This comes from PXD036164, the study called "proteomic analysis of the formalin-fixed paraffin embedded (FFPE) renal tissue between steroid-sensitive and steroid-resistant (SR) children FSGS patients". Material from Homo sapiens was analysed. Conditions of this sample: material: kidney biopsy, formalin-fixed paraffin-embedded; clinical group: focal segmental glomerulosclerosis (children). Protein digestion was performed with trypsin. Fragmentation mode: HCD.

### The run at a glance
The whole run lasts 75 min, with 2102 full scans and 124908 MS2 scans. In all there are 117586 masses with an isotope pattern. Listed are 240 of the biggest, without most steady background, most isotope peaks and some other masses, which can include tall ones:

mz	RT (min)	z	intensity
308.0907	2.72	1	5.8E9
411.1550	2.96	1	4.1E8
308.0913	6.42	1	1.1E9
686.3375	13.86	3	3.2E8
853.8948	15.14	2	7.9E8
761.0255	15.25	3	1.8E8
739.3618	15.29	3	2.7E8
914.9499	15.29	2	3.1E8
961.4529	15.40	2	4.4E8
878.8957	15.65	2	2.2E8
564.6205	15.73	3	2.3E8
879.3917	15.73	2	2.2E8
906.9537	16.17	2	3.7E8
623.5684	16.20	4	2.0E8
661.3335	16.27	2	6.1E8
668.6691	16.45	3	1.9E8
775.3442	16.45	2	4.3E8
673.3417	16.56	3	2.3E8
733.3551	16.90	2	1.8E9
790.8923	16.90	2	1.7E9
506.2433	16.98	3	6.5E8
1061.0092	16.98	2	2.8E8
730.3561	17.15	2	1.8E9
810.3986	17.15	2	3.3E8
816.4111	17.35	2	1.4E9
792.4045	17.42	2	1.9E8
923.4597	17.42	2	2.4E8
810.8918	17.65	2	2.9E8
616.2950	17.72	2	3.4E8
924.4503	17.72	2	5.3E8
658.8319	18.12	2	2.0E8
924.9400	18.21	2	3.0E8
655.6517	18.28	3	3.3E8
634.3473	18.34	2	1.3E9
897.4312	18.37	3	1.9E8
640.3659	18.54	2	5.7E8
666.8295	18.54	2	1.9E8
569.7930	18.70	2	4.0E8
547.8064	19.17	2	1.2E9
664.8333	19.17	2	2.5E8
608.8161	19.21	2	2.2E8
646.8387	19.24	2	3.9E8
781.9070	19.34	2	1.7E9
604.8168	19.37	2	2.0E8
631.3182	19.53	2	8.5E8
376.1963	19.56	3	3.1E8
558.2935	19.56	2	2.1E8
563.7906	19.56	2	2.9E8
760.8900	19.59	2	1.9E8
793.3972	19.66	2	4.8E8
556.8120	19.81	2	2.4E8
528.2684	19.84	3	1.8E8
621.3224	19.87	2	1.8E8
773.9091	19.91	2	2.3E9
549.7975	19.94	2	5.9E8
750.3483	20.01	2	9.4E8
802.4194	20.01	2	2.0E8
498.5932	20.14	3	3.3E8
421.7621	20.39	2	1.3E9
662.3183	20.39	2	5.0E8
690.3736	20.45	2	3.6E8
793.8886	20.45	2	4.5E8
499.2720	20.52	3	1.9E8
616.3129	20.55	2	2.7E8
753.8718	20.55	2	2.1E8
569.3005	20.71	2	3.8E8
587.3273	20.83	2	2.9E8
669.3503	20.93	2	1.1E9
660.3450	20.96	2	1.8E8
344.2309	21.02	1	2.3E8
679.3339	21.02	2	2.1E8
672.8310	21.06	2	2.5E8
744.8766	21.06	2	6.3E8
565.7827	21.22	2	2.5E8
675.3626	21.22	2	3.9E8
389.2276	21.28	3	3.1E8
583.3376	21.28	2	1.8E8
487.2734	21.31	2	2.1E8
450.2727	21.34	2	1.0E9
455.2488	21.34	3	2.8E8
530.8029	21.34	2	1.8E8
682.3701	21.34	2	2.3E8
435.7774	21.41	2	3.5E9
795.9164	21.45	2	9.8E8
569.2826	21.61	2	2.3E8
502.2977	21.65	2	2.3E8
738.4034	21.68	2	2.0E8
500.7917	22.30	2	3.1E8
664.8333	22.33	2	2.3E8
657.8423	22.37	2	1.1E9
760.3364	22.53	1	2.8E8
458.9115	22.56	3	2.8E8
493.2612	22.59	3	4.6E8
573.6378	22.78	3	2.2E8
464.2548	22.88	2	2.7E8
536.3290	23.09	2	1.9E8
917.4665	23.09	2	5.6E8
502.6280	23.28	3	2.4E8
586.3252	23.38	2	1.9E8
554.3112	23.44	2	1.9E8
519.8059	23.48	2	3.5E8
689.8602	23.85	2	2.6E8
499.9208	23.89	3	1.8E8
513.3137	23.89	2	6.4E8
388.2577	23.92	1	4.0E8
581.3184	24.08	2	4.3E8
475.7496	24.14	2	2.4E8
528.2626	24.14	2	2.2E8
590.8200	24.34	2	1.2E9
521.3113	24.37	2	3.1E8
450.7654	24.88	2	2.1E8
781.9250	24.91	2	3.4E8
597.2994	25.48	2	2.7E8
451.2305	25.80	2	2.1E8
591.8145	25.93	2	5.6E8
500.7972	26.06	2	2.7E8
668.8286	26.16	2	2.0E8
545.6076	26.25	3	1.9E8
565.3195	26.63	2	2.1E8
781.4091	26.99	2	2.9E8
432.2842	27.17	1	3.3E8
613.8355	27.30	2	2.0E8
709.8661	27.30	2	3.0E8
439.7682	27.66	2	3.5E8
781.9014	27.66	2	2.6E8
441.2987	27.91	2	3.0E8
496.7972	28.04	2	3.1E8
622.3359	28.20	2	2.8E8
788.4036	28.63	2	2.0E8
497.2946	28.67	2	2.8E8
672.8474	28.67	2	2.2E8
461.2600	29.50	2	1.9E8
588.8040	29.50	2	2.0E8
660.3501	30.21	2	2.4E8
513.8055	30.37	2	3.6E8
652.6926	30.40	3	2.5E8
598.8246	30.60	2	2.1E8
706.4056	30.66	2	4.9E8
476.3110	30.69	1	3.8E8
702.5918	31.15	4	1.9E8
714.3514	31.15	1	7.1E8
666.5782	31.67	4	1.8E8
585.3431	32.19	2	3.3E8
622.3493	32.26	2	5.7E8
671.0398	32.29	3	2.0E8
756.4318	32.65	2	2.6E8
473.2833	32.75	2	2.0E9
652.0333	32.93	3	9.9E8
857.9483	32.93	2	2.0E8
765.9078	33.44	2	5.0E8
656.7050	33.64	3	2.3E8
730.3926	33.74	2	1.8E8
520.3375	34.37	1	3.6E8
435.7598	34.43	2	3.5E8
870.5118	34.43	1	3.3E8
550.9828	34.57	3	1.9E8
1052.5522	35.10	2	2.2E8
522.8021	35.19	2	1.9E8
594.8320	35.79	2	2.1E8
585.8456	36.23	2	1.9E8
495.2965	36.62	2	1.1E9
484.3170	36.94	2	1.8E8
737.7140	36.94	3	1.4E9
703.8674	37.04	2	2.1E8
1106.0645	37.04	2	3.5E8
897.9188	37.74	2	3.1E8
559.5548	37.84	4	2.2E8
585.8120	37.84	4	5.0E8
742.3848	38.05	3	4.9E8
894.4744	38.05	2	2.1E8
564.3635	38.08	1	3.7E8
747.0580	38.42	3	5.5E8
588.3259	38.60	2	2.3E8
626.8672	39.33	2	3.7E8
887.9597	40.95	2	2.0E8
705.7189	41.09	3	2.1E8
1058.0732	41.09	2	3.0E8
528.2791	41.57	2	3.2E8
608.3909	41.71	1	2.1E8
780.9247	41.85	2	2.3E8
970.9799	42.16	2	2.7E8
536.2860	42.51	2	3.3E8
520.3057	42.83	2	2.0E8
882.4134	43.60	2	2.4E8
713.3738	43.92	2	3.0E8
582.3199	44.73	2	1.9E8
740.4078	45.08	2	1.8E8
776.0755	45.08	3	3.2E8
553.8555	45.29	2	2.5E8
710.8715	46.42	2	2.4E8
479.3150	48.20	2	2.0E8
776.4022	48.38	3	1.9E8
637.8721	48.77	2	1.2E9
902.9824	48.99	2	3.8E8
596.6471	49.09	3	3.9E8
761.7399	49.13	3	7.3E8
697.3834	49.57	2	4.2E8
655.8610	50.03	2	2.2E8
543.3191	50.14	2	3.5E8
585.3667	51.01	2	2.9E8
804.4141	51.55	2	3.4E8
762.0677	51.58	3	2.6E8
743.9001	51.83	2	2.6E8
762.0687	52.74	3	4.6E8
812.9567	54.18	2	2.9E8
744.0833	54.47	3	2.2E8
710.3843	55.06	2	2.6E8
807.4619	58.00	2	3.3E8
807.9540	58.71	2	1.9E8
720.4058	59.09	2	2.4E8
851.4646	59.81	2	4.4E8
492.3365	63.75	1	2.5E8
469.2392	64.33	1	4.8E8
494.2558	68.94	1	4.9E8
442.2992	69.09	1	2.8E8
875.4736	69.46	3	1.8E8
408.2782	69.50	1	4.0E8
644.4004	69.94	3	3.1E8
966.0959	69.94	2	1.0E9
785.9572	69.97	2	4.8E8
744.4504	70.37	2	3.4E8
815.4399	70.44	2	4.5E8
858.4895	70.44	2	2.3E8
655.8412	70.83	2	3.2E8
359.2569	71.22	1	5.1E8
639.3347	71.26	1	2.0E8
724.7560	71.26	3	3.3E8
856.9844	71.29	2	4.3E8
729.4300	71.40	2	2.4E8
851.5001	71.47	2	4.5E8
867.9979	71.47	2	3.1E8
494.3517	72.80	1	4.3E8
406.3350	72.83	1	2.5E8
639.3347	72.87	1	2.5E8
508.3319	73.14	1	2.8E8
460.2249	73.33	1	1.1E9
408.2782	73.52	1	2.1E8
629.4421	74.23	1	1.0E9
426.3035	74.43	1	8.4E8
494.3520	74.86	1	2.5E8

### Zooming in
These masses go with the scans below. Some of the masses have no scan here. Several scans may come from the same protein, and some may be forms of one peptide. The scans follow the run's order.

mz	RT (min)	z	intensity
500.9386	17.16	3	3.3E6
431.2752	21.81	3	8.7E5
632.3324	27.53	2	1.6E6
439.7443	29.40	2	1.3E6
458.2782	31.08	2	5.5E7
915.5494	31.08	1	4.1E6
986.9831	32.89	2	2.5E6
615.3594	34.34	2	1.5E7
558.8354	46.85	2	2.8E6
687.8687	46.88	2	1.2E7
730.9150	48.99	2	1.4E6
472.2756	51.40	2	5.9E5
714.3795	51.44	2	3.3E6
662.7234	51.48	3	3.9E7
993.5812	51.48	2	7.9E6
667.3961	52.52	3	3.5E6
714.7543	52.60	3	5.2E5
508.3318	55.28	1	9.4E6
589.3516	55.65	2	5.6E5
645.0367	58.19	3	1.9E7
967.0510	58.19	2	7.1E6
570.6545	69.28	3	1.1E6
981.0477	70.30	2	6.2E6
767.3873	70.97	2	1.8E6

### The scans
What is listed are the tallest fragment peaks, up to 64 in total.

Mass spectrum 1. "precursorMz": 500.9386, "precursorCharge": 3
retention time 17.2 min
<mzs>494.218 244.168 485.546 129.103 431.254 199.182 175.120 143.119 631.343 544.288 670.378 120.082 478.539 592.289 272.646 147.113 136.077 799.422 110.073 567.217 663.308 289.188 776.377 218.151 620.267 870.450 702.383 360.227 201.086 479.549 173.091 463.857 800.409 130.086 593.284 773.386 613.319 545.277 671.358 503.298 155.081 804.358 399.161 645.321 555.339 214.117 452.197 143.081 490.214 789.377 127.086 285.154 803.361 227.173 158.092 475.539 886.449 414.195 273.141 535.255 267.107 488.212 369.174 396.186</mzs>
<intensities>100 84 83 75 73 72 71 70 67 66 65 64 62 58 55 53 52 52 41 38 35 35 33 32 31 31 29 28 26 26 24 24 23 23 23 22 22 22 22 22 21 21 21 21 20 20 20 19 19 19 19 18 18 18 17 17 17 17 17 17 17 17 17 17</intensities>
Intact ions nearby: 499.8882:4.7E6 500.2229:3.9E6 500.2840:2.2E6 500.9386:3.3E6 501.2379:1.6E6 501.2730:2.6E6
Possible sequences:
* IK(+14.02)VAEDEAEAAAAAK, 0.50
* IKVAE(+14.02)DEAEAAAAAK, 0.20
* IKVAED(+14.02)EAEAAAAAK, 0.15
* other, 0.15
The doubt is over which residue is modified.
From: Amino acid transporter heavy chain SLC3A2 (SLC3A2, P08195)
Peak assignments, taking the likeliest candidate: 147.113 = y1 +K; 218.151 = y2 +A; 289.188 = y3 +A; 360.227 = y4 +A; 631.343 = y7 +EAA; 702.383 = y8 +A; 670.378 = b6; 799.422 = b7 +E; 870.450 = b8 +A; 129.103 = y1-H2O; 130.086 = y1-NH3; 285.154 = int(AAAA)

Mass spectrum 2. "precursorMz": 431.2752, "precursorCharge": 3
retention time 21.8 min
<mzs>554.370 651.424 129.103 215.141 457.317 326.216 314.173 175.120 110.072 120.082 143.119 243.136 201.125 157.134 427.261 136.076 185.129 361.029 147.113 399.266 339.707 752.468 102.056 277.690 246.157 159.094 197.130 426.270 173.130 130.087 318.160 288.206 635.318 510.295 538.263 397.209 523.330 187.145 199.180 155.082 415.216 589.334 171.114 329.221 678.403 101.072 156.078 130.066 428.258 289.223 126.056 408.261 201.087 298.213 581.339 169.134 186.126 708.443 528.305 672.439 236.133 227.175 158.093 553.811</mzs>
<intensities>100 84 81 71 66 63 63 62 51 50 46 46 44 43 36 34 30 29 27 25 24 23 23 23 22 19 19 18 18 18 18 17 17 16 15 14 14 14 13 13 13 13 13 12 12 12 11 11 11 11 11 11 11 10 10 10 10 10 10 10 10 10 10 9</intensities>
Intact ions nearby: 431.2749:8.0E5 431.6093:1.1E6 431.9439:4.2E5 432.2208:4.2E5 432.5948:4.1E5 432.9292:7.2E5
Possible sequences:
* LEAIITPPPAK(+14.02)K, 0.90
From: Core histone macro-H2A.1 (MACROH2A1, O75367)
Peak assignments: 147.113 = y1 +K; 289.223 = y2 +K(+14.02); 457.317 = y4 +PA; 554.370 = y5 +P; 277.690 = y5++; 651.424 = y6 +P; 326.216 = y6++; 752.468 = y7 +T; 243.136 = b2 +LE; 314.173 = b3 +A; 427.261 = b4 +I; 129.103 = y1-H2O; 130.087 = y1-NH3; 215.141 = a2; 399.266 = a4; 298.213 = int(AII); 408.261 = int(PPAK(+14.02)); 102.056 = immonium E

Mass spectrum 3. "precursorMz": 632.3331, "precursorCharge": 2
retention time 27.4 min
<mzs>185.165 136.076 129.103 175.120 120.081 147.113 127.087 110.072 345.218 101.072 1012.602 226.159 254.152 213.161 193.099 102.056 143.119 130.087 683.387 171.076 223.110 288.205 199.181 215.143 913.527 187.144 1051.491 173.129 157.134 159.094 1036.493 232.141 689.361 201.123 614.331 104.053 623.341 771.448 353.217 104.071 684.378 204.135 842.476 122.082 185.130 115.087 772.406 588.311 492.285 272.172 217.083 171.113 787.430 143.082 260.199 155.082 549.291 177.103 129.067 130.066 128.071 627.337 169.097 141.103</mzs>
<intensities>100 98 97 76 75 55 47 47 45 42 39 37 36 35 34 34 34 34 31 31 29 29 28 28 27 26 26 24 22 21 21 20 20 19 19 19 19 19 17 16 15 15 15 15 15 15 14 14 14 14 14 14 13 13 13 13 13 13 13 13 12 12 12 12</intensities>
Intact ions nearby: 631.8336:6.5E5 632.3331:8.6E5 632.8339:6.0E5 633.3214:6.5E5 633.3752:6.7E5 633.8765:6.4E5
Possible sequences:
* LVTDEDVFPTK, 0.90
From: MOB kinase activator 2 (MOB2, Q70IA6)
Peak assignments: 147.113 = y1 +K; 345.218 = y3 +PT; 492.285 = y4 +F; 1051.491 = y9; 213.161 = b2 +LV; 129.103 = y1-H2O; 130.087 = y1-NH3; 689.361 = y6-NH3; 185.165 = a2; 102.056 = immonium E; 120.081 = immonium F

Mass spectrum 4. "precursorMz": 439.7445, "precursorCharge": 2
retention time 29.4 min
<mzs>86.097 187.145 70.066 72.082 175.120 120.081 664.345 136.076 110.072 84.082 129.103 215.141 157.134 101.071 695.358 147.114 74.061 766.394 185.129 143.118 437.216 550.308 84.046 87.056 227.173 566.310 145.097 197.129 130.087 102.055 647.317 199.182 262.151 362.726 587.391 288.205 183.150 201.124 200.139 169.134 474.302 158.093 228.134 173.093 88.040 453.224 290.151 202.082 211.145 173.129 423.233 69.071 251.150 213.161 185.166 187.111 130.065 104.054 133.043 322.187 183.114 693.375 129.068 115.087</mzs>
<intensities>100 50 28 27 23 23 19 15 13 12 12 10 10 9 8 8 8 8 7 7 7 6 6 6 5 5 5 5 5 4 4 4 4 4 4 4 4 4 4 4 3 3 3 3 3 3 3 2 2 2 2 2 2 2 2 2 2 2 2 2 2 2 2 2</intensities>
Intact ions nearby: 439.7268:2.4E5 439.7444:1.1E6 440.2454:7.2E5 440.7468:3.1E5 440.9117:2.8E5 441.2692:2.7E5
Possible sequences:
* TLNIFDR, 0.99
From: Arginine-hydroxylase NDUFAF5, mitochondrial (NDUFAF5, Q5TEU4)
Peak assignments: 175.120 = y1 +R; 290.151 = y2 +D; 437.216 = y3 +F; 550.308 = y4 +I; 664.345 = y5 +N; 215.141 = b2 +TL; 158.093 = y1-NH3; 647.317 = y5-NH3; 197.129 = b2-H2O; 74.061 = a1; 187.145 = a2; 200.139 = int(LN-CO); 228.134 = int(LN); 86.097 = immonium L/I; 87.056 = immonium N; 88.040 = immonium D; 120.081 = immonium F

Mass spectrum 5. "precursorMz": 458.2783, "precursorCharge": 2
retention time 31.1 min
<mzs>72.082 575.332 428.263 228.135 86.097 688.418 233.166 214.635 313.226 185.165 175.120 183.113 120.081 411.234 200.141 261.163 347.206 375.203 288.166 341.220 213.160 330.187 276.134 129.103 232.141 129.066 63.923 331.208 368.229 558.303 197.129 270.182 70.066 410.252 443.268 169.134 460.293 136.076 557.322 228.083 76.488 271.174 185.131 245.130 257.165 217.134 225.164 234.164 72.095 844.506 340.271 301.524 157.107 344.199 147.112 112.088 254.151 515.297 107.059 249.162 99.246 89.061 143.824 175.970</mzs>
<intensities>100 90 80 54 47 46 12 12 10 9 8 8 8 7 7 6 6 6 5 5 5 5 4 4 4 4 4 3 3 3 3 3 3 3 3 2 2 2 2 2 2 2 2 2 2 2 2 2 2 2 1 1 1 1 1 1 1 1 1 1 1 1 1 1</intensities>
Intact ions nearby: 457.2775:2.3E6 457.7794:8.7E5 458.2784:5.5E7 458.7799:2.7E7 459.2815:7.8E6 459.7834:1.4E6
Possible sequences:
* AGVIFPVGR, 0.99
From: Core histone macro-H2A.1 (MACROH2A1, O75367) (or a close relative)
Peak assignments: 175.120 = y1 +R; 232.141 = y2 +G; 331.208 = y3 +V; 428.263 = y4 +P; 214.635 = y4++; 575.332 = y5 +F; 288.166 = y5++; 688.418 = y6 +I; 844.506 = y8 +GV; 129.066 = b2 +AG; 228.135 = b3 +V; 341.220 = b4 +I; 157.107 = y1-H2O; 410.252 = y4-H2O; 411.234 = y4-NH3; 558.303 = y5-NH3; 200.141 = a3; 313.226 = a4; 169.134 = int(PV-CO); 185.165 = int(VI-CO); 197.129 = int(PV); 213.160 = int(VI); 217.134 = int(FP-CO); 233.166 = int(IF-CO); 245.130 = int(FP); 254.151 = int(PVG); 261.163 = int(IF); 270.182 = int(GVI); 344.199 = int(FPV); 70.066 = immonium P; 72.082 = immonium V; 86.097 = immonium L/I; 112.088 = immonium R-NH3; 120.081 = immonium F

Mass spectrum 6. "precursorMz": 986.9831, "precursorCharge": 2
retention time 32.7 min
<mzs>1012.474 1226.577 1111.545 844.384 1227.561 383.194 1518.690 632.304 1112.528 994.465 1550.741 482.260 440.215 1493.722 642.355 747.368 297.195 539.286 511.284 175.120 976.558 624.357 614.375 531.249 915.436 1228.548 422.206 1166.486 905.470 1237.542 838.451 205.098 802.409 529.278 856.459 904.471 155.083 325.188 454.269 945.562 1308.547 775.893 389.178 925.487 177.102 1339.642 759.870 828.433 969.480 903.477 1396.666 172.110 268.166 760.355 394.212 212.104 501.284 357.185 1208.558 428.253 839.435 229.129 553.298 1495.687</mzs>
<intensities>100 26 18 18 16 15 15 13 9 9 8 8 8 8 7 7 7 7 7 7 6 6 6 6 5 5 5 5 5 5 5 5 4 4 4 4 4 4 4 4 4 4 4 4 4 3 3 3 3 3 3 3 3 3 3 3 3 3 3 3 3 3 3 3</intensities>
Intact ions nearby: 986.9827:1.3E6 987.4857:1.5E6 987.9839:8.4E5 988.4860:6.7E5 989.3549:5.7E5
Possible sequences: no confident match

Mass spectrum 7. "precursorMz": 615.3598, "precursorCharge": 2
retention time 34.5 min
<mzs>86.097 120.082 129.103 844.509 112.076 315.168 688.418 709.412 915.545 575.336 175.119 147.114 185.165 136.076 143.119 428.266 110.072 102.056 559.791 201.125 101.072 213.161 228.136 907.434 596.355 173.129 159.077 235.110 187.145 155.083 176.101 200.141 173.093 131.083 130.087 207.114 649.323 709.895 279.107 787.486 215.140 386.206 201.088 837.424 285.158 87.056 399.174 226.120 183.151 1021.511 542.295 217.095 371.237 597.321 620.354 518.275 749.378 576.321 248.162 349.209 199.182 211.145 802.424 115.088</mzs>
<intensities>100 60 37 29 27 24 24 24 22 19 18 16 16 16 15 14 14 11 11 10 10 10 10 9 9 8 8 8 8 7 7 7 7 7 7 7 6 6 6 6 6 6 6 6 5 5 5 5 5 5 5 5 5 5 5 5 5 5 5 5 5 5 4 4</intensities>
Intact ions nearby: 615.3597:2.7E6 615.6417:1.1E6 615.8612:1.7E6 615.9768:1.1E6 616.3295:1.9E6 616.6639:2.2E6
Relative to scan 5, the neutral mass is about 314.16 Da heavier. The peaks in common include that scan's y1, y4, y5, y6 and y8. Shifted by that mass: scan 5's b3 to 542.295 (b6 here).
Possible sequences:
* SAK(+27.99)AGVIFPVGR, 0.75
* (+27.99)-SAKAGVIFPVGR, 0.10
The doubt is over which residue is modified.
From: Core histone macro-H2A.1 (MACROH2A1, O75367)
Peak assignments, taking the likeliest candidate: 175.119 = y1 +R; 428.266 = y4 +PVG; 575.336 = y5 +F; 688.418 = y6 +I; 787.486 = y7 +V; 844.509 = y8 +G; 915.545 = y9 +A; 159.077 = b2 +SA; 315.168 = b3 +K(+27.99); 386.206 = b4 +A; 542.295 = b6 +GV; 131.083 = a2; 185.165 = int(VI-CO); 200.141 = int(AK(+27.99)-CO); 213.161 = int(VI); 228.136 = int(AK(+27.99)); 285.158 = int(K(+27.99)AG); 86.097 = immonium L/I; 120.082 = immonium F

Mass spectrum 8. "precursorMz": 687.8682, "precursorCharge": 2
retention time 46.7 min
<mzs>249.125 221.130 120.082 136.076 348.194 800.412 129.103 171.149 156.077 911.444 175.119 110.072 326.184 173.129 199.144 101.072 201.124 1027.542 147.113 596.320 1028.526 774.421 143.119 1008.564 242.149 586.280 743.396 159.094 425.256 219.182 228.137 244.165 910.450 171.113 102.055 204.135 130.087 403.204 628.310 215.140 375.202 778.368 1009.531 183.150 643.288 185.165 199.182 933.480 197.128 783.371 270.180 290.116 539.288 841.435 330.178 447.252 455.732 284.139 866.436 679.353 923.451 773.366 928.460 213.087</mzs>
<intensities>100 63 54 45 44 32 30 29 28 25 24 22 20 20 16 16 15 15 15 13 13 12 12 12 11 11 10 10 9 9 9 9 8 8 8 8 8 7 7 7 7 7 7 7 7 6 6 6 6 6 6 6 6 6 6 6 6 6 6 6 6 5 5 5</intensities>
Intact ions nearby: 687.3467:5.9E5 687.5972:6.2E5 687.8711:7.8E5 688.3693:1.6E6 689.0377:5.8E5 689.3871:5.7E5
Possible sequences: not identified

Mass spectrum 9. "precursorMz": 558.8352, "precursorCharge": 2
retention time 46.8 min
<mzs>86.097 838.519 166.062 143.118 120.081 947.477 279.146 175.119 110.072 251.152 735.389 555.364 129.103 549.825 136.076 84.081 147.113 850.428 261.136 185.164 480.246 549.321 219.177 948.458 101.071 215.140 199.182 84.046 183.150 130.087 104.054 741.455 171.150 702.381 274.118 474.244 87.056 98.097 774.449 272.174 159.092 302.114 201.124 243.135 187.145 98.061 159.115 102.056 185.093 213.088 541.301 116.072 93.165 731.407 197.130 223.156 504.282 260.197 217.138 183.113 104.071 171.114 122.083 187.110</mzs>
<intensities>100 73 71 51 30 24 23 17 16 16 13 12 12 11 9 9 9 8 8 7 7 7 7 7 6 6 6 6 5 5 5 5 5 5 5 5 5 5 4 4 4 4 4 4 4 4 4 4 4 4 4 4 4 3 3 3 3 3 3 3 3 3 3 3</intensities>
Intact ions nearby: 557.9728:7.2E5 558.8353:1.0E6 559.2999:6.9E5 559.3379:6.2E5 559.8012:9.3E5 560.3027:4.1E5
Possible sequences:
* (+27.99)-HLPSVPGLLR, 0.85
* other, 0.15
From: Amine oxidase [flavin-containing] B (MAOB, P27338)
Peak assignments: 175.119 = y1 +R; 555.364 = y5; 838.519 = y8 +PSV; 166.062 = b1 +(+27.99)-H; 279.146 = b2 +L; 261.136 = b2-H2O; 251.152 = a2; 549.825 = parent-H2O++; 143.118 = int(GL-CO); 159.115 = int(SV-CO); 171.114 = int(GL); 185.093 = int(PS); 187.110 = int(SV); 197.130 = int(VP); 86.097 = immonium L/I; 110.072 = immonium H

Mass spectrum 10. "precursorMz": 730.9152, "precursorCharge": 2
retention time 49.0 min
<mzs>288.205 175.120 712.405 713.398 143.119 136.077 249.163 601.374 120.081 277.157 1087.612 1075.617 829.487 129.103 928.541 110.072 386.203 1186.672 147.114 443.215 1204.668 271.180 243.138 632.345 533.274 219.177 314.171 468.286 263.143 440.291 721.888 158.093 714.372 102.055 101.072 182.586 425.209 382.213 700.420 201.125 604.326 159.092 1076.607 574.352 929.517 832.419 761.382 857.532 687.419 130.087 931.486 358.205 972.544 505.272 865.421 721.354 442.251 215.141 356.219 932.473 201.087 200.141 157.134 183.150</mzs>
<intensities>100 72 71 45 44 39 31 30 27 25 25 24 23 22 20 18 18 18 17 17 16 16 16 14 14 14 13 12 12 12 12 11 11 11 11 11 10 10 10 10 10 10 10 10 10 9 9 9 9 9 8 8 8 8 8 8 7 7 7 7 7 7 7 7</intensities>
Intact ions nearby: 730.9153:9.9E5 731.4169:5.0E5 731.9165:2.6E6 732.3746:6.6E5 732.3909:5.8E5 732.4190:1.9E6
Possible sequences:
* GGK(+14.02)EFVEAVLELR, 0.85
* other, 0.15
From: Core histone macro-H2A.1 (MACROH2A1, O75367)
Peak assignments: 175.120 = y1 +R; 288.205 = y2 +L; 829.487 = y7; 928.541 = y8 +V; 1075.617 = y9 +F; 1204.668 = y10 +E; 386.203 = b4; 533.274 = b5 +F; 632.345 = b6 +V; 761.382 = b7 +E; 832.419 = b8 +A; 931.486 = b9 +V; 158.093 = y1-NH3; 271.180 = y2-NH3; 356.219 = int(LEL); 102.055 = immonium E; 120.081 = immonium F

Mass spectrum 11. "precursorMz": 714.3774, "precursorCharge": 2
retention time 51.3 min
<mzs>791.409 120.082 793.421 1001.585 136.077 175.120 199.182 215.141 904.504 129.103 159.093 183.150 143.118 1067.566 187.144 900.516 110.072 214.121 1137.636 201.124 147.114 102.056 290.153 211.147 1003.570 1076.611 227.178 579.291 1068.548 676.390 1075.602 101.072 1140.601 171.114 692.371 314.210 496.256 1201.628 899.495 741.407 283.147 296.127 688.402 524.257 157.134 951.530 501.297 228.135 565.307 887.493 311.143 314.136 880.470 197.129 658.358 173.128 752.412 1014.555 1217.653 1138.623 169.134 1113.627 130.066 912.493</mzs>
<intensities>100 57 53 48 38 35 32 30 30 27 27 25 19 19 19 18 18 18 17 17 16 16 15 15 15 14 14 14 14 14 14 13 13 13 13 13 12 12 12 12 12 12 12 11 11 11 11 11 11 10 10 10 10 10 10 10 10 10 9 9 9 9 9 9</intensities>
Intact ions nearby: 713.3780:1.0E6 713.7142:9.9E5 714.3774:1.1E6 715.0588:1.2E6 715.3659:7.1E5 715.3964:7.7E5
Possible sequences:
* GGVFYIPEYLNR, 0.99
From: 5'-AMP-activated protein kinase catalytic subunit alpha-2 (PRKAA2, P54646)
Peak assignments: 175.120 = y1 +R; 565.307 = y4 +YLN; 791.409 = y6 +PE; 904.504 = y7 +I; 1067.566 = y8 +Y; 214.121 = b3 +GGV; 524.257 = b5 +FY; 102.056 = immonium E; 120.082 = immonium F; 136.077 = immonium Y

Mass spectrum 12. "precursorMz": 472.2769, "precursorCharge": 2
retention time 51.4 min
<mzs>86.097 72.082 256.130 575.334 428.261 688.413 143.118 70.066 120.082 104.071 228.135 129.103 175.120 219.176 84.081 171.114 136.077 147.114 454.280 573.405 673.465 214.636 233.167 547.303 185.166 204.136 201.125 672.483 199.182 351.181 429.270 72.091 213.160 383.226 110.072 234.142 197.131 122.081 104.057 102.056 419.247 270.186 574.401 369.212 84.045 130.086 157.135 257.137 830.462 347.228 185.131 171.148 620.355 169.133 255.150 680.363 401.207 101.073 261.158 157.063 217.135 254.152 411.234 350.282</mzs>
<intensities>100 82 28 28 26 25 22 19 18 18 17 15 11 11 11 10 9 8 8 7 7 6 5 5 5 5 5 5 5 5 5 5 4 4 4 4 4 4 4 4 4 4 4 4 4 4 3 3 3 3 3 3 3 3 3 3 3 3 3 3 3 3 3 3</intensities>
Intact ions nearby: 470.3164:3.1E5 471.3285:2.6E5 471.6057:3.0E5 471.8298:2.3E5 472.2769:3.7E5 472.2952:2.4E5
Compared with scan 5, the neutral mass is about 28.00 Da heavier. Shared peaks include that scan's y1, y4, y4++, y5 and y6. Moved by the same mass: that scan's b2 to 157.063, b3 to 256.130, b4 to 369.212.
Possible sequences:
* (+27.99)-AGVIFPVGR, 0.85
* other, 0.15
From: Core histone macro-H2A.1 (MACROH2A1, O75367) (or a close relative)
Peak assignments: 175.120 = y1 +R; 428.261 = y4 +PVG; 214.636 = y4++; 575.334 = y5 +F; 688.413 = y6 +I; 157.063 = b2 +(+27.99)-AG; 256.130 = b3 +V; 369.212 = b4 +I; 411.234 = y4-NH3; 228.135 = a3; 169.133 = int(PV-CO); 185.166 = int(VI-CO); 197.131 = int(PV); 213.160 = int(VI); 254.152 = int(PVG); 70.066 = immonium P; 72.082 = immonium V; 86.097 = immonium L/I; 120.082 = immonium F

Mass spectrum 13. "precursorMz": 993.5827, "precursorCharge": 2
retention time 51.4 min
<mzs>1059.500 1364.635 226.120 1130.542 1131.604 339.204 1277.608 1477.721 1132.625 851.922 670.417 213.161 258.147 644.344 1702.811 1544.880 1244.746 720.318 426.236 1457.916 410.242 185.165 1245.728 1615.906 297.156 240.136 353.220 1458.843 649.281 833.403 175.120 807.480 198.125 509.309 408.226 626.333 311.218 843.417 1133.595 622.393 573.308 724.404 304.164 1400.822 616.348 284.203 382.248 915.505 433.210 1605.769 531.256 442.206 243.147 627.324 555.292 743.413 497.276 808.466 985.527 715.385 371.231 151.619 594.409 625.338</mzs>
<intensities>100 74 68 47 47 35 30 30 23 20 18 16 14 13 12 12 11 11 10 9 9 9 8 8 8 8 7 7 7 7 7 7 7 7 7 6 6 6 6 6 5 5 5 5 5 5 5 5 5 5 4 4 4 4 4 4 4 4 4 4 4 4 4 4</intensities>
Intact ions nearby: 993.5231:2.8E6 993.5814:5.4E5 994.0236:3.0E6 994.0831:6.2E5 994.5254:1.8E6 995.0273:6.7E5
Possible sequences:
* GVTIASGGVLPNIHPELLAK, 0.90
From: Core histone macro-H2A.1 (MACROH2A1, O75367)
Peak assignments: 670.417 = y6; 807.480 = y7 +H; 1244.746 = y11; 1400.822 = y13 +GV; 1544.880 = y15 +SG; 1615.906 = y16 +A; 808.466 = y16++; 258.147 = b3 +GVT; 371.231 = b4 +I; 240.136 = b3-H2O; 353.220 = b4-H2O; 625.338 = b8-H2O; 724.404 = b9-H2O
Likely also present: VLAPQISFAPEIASEEER (2+, m/z 993.52): 175.120 = y1; 213.161 = b2; 304.164 = y2; 433.210 = y3; 509.309 = b5; 622.393 = b6; 649.281 = y5; 720.318 = y6; 833.403 = y7; 1059.500 = y9; 1130.542 = y10; 1277.608 = y11; 1364.635 = y12; 1477.721 = y13

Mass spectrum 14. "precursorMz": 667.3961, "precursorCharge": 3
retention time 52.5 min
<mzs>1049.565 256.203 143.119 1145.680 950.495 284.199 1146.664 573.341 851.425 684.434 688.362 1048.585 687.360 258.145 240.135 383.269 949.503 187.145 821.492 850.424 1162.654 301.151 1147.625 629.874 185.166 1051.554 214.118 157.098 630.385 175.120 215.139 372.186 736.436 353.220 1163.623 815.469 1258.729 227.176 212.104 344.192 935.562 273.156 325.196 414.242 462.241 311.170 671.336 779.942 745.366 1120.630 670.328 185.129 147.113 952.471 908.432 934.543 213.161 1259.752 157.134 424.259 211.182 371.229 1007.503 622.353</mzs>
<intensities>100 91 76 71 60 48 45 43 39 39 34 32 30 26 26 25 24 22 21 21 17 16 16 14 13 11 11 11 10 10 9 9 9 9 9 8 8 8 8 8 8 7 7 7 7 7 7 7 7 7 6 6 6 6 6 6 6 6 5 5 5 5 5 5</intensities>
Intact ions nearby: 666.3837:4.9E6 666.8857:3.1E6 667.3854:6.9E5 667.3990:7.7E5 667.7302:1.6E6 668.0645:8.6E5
Against scan 13, this peptide measures about 14.02 Da heavier. Recurring here: scan 13's b3 and b4. Shifted by that mass, divided by the ion's charge: scan 13's y6 to 684.434, y7 to 821.492, y16++ to 815.469.
Possible sequences:
* GVTIASGGVLPNIHPELLAK(+14.02), 0.60
* GVTIASGGVLPNIHPE(+14.02)LLAK, 0.25
* other, 0.15
The doubt is over which residue is modified.
From: Core histone macro-H2A.1 (MACROH2A1, O75367)
Peak assignments, taking the likeliest candidate: 684.434 = y6; 821.492 = y7 +H; 1145.680 = y10 +PNI; 573.341 = y10++; 1258.729 = y11 +L; 629.874 = y11++; 736.436 = y14++ +GGV; 779.942 = y15++ +S; 815.469 = y16++ +A; 157.098 = b2 +GV; 258.145 = b3 +T; 371.229 = b4 +I; 143.119 = y1-H2O; 215.139 = y2-NH3; 240.135 = b3-H2O; 353.220 = b4-H2O; 424.259 = b5-H2O; 934.543 = b11-H2O; 1048.585 = b12-H2O; 1049.565 = b12-NH3; 1162.654 = b13-NH3; 214.118 = int(GGV); 301.151 = int(SGGV)

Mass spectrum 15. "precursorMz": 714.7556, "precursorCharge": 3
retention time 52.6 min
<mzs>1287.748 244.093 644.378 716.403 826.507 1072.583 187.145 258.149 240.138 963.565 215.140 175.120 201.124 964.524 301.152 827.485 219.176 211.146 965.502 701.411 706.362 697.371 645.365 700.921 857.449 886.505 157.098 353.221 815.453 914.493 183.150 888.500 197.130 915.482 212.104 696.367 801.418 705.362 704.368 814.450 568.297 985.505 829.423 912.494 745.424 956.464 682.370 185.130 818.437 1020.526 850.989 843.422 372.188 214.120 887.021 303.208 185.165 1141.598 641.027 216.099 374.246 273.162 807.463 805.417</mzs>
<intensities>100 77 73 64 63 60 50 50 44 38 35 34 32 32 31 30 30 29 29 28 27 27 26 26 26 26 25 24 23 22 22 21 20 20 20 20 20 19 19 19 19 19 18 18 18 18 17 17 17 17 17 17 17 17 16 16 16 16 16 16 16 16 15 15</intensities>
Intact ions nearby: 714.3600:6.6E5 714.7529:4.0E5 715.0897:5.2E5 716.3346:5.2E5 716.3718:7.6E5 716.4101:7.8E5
Against scan 13, this peptide measures about 156.09 Da heavier. Recurring here: scan 13's b3. Moved by the same mass, divided by the ion's charge: scan 13's y6 to 826.507 (y7 here), y7 to 963.565 (y8 here), y16++ to 886.505 (y17++ here).
Possible sequences:
* GVTIASGGVLPNIHPELLAK(+27.99)K, 0.65
* GVTIASGGVLPNIHPELLAKK(+27.99), 0.20
The doubt is over which residue is modified.
From: Core histone macro-H2A.1 (MACROH2A1, O75367)
Peak assignments, taking the likeliest candidate: 303.208 = y2 +K(+27.99)K; 374.246 = y3 +A; 826.507 = y7; 963.565 = y8 +H; 1287.748 = y11 +PNI; 644.378 = y11++; 700.921 = y12++ +L; 807.463 = y15++ +GGV; 850.989 = y16++ +S; 886.505 = y17++ +A; 157.098 = b2 +GV; 258.149 = b3 +T; 240.138 = b3-H2O; 353.221 = b4-H2O; 214.120 = int(GGV); 216.099 = int(ASG); 301.152 = int(SGGV)

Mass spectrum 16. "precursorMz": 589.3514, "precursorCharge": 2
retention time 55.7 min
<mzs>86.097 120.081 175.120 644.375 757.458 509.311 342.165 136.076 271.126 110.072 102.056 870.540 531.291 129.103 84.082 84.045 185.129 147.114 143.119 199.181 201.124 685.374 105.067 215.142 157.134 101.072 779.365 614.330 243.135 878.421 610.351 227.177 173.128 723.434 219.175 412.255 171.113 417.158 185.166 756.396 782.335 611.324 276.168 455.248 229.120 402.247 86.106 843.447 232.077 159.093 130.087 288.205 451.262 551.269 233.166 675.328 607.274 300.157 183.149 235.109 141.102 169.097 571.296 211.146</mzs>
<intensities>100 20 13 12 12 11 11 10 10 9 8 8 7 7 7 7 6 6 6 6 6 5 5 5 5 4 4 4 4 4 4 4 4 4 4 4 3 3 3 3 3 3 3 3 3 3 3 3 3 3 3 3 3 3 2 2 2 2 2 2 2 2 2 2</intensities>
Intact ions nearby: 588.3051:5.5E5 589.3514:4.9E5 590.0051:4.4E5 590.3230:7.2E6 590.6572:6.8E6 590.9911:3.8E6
Possible sequences:
* (+27.99)-LEAIITPPPAK, 0.90
From: Core histone macro-H2A.1 (MACROH2A1, O75367)
Peak assignments: 147.114 = y1 +K; 412.255 = y4 +PPA; 509.311 = y5 +P; 610.351 = y6 +T; 723.434 = y7 +I; 271.126 = b2 +(+27.99)-LE; 342.165 = b3 +A; 455.248 = b4 +I; 129.103 = y1-H2O; 130.087 = y1-NH3; 201.124 = y2-NH3; 243.135 = a2; 84.045 = immonium E-H2O; 84.082 = immonium K-NH3; 86.097 = immonium L/I; 102.056 = immonium E

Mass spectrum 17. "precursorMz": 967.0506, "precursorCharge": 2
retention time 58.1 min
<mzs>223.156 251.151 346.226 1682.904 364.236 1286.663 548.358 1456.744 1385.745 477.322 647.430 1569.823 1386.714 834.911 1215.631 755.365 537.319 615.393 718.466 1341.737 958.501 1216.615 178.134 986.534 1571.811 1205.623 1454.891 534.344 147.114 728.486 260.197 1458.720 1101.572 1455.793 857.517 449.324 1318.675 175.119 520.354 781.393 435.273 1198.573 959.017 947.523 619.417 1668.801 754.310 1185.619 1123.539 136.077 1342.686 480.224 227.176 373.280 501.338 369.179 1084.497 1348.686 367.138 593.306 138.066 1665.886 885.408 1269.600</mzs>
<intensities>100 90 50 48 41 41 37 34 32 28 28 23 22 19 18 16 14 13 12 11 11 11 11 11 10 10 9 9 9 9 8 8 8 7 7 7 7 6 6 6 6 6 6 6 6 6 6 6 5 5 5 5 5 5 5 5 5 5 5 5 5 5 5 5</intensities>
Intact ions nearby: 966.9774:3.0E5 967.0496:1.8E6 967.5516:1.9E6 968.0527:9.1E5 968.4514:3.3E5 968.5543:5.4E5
Possible sequences:
* HILLAVANDEELNQLLK, 0.99
From: Core histone macro-H2A.1 (MACROH2A1, O75367) (or a close relative)
Peak assignments: 147.114 = y1 +K; 260.197 = y2 +L; 373.280 = y3 +L; 501.338 = y4 +Q; 615.393 = y5 +N; 857.517 = y7 +EL; 986.534 = y8 +E; 1101.572 = y9 +D; 1215.631 = y10 +N; 1286.663 = y11 +A; 1385.745 = y12 +V; 1456.744 = y13 +A; 1569.823 = y14 +L; 1682.904 = y15 +L; 251.151 = b2 +HI; 364.236 = b3 +L; 477.322 = b4 +L; 548.358 = b5 +A; 647.430 = b6 +V; 718.466 = b7 +A; 947.523 = b9 +ND; 1205.623 = b11 +EE; 1318.675 = b12 +L; 1198.573 = y10-NH3; 1665.886 = y15-NH3; 346.226 = b3-H2O; 223.156 = a2; 449.324 = a4; 227.176 = int(IL)

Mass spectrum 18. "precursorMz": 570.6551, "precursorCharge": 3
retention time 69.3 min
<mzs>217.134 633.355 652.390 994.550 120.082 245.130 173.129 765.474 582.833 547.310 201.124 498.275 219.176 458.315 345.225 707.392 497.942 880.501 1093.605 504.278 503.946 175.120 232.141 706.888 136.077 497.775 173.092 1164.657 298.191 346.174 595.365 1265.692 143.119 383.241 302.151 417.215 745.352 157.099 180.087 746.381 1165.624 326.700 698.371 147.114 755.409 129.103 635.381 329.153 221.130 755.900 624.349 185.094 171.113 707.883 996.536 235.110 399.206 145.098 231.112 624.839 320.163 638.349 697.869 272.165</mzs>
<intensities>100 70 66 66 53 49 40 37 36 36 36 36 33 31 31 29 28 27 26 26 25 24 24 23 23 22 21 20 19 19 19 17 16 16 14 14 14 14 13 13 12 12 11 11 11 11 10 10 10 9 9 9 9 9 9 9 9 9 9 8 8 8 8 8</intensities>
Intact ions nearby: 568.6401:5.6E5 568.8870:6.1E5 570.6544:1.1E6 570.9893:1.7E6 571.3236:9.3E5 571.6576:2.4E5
Possible sequences:
* ISPFTAVNDLGHLLGR, 0.99
From: Arginine-hydroxylase NDUFAF5, mitochondrial (NDUFAF5, Q5TEU4)
Peak assignments: 175.120 = y1 +R; 232.141 = y2 +G; 345.225 = y3 +L; 458.315 = y4 +L; 595.365 = y5 +H; 298.191 = y5++; 652.390 = y6 +G; 326.700 = y6++; 765.474 = y7 +L; 383.241 = y7++; 880.501 = y8 +D; 994.550 = y9 +N; 497.775 = y9++; 1093.605 = y10 +V; 547.310 = y10++; 1164.657 = y11 +A; 582.833 = y11++; 1265.692 = y12 +T; 633.355 = y12++; 706.888 = y13++ +F; 755.409 = y14++ +P; 503.946 = y14+++; 201.124 = b2 +IS; 624.349 = y12-H2O++; 624.839 = y12-NH3++; 697.869 = y13-H2O++; 698.371 = y13-NH3++; 173.129 = a2; 143.119 = int(AV-CO); 145.098 = int(TA-CO); 157.099 = int(SP-CO); 171.113 = int(AV); 173.092 = int(TA); 185.094 = int(SP); 217.134 = int(PF-CO); 245.130 = int(PF); 302.151 = int(FTA-H2O); 320.163 = int(FTA); 346.174 = int(PFT); 417.215 = int(PFTA); 120.082 = immonium F; 504.278 = y14+++ iso1; 707.392 = y13++ iso1

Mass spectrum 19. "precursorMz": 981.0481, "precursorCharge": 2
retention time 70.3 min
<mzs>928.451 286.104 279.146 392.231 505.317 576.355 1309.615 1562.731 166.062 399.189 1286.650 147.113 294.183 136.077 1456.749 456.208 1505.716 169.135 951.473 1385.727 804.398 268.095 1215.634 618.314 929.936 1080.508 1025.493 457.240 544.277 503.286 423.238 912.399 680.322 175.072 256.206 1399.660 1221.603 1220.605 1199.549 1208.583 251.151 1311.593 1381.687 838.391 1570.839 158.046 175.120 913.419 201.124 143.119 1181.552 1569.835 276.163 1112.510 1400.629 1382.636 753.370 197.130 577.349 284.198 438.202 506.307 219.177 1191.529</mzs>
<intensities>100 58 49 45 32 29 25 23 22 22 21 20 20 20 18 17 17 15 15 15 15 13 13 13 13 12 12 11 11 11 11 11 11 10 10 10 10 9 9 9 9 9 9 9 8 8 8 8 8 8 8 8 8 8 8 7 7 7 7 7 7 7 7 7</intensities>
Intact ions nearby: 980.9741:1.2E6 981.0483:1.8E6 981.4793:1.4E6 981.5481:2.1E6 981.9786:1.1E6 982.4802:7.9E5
Compared with scan 17, the neutral mass is about 27.99 Da heavier. Recurring here: that scan's y1, y10, y11, y12, y13 and y14. Moved by the same mass: scan 17's b2 to 279.146, b3 to 392.231, b4 to 505.317, b5 to 576.355.
Possible sequences:
* (+27.99)-HILLAVANDEELNQLLK, 0.90
From: Core histone macro-H2A.1 (MACROH2A1, O75367) (or a close relative)
Peak assignments: 147.113 = y1 +K; 1215.634 = y10; 1286.650 = y11 +A; 1385.727 = y12 +V; 1456.749 = y13 +A; 1569.835 = y14 +L; 166.062 = b1 +(+27.99)-H; 279.146 = b2 +I; 392.231 = b3 +L; 505.317 = b4 +L; 576.355 = b5 +A; 544.277 = b10-NH3++; 251.151 = a2; 284.198 = int(LAV); 1570.839 = y14 iso1

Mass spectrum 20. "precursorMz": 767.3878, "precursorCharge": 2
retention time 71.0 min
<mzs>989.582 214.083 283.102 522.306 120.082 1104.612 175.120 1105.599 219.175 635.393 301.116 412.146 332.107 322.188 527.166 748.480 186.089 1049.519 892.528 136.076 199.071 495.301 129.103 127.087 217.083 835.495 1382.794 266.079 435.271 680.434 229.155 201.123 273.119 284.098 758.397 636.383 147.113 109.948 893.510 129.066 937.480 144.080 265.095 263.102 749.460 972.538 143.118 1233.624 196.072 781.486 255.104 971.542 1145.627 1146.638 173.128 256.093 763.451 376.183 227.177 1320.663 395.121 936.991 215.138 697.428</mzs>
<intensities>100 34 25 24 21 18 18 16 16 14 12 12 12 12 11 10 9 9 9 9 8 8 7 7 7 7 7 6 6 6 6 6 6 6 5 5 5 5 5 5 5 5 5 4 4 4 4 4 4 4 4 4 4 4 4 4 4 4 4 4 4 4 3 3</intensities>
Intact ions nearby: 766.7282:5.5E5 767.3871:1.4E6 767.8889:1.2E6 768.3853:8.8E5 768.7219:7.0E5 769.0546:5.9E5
Possible sequences:
* (+27.99)-GQSEDPGSLLSLFR, 0.85
* other, 0.15
From: Amino acid transporter heavy chain SLC3A2 (SLC3A2, P08195)
Peak assignments: 175.120 = y1 +R; 322.188 = y2 +F; 435.271 = y3 +L; 522.306 = y4 +S; 635.393 = y5 +L; 748.480 = y6 +L; 835.495 = y7 +S; 892.528 = y8 +G; 989.582 = y9 +P; 495.301 = y9++; 1104.612 = y10 +D; 1320.663 = y12 +SE; 214.083 = b2 +(+27.99)-GQ; 301.116 = b3 +S; 972.538 = y9-NH3; 196.072 = b2-H2O; 283.102 = b3-H2O; 412.146 = b4-H2O; 527.166 = b5-H2O; 186.089 = a2; 273.119 = a3; 173.128 = int(SL-CO); 199.071 = int(SE-H2O); 201.123 = int(SL); 217.083 = int(SE); 227.177 = int(LL); 120.082 = immonium F

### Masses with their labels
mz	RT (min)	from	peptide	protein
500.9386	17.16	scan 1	IK(+14.02)VAEDEAEAAAAAK (site uncertain)	SLC3A2
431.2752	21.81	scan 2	LEAIITPPPAK(+14.02)K	MACROH2A1
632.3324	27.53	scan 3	LVTDEDVFPTK	MOB2
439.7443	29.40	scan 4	TLNIFDR	NDUFAF5
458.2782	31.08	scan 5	AGVIFPVGR	MACROH2A1 (or a close relative)
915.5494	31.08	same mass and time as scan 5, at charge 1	AGVIFPVGR	MACROH2A1 (or a close relative)
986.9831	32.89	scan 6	not assigned	-
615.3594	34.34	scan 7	SAK(+27.99)AGVIFPVGR (site uncertain)	MACROH2A1
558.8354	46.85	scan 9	(+27.99)-HLPSVPGLLR	MAOB
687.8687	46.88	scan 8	not assigned	-
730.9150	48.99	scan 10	GGK(+14.02)EFVEAVLELR	MACROH2A1
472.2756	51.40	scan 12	(+27.99)-AGVIFPVGR	MACROH2A1 (or a close relative)
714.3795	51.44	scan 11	GGVFYIPEYLNR	PRKAA2
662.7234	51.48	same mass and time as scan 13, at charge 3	GVTIASGGVLPNIHPELLAK	MACROH2A1
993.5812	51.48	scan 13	GVTIASGGVLPNIHPELLAK	MACROH2A1
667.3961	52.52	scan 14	GVTIASGGVLPNIHPELLAK(+14.02) (site uncertain)	MACROH2A1
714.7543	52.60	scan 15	GVTIASGGVLPNIHPELLAK(+27.99)K (site uncertain)	MACROH2A1
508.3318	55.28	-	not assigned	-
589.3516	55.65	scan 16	(+27.99)-LEAIITPPPAK	MACROH2A1
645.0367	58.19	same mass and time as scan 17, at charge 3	HILLAVANDEELNQLLK	MACROH2A1 (or a close relative)
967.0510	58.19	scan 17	HILLAVANDEELNQLLK	MACROH2A1 (or a close relative)
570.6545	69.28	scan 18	ISPFTAVNDLGHLLGR	NDUFAF5
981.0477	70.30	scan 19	(+27.99)-HILLAVANDEELNQLLK	MACROH2A1 (or a close relative)
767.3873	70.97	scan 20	(+27.99)-GQSEDPGSLLSLFR	SLC3A2

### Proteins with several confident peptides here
- Scans 1 and 20: 2 peptides of Amino acid transporter heavy chain SLC3A2 (SLC3A2, P08195). These scans cover residues 146-160 and 511-524 of its 630 residues.
- Scans 2, 5, 7, 10, 12, 13, 14, 15, 16, 17 and 19: 8 peptides of Core histone macro-H2A.1 (MACROH2A1, O75367). These scans cover residues 16-27, 80-117, 124-135 and 234-246 of its 369 residues. 2 of the peptides could also come from a close relative.
- Scans 4 and 18: 2 peptides of Arginine-hydroxylase NDUFAF5, mitochondrial (NDUFAF5, Q5TEU4). These scans cover residues 43-49 and 216-231 of its 345 residues.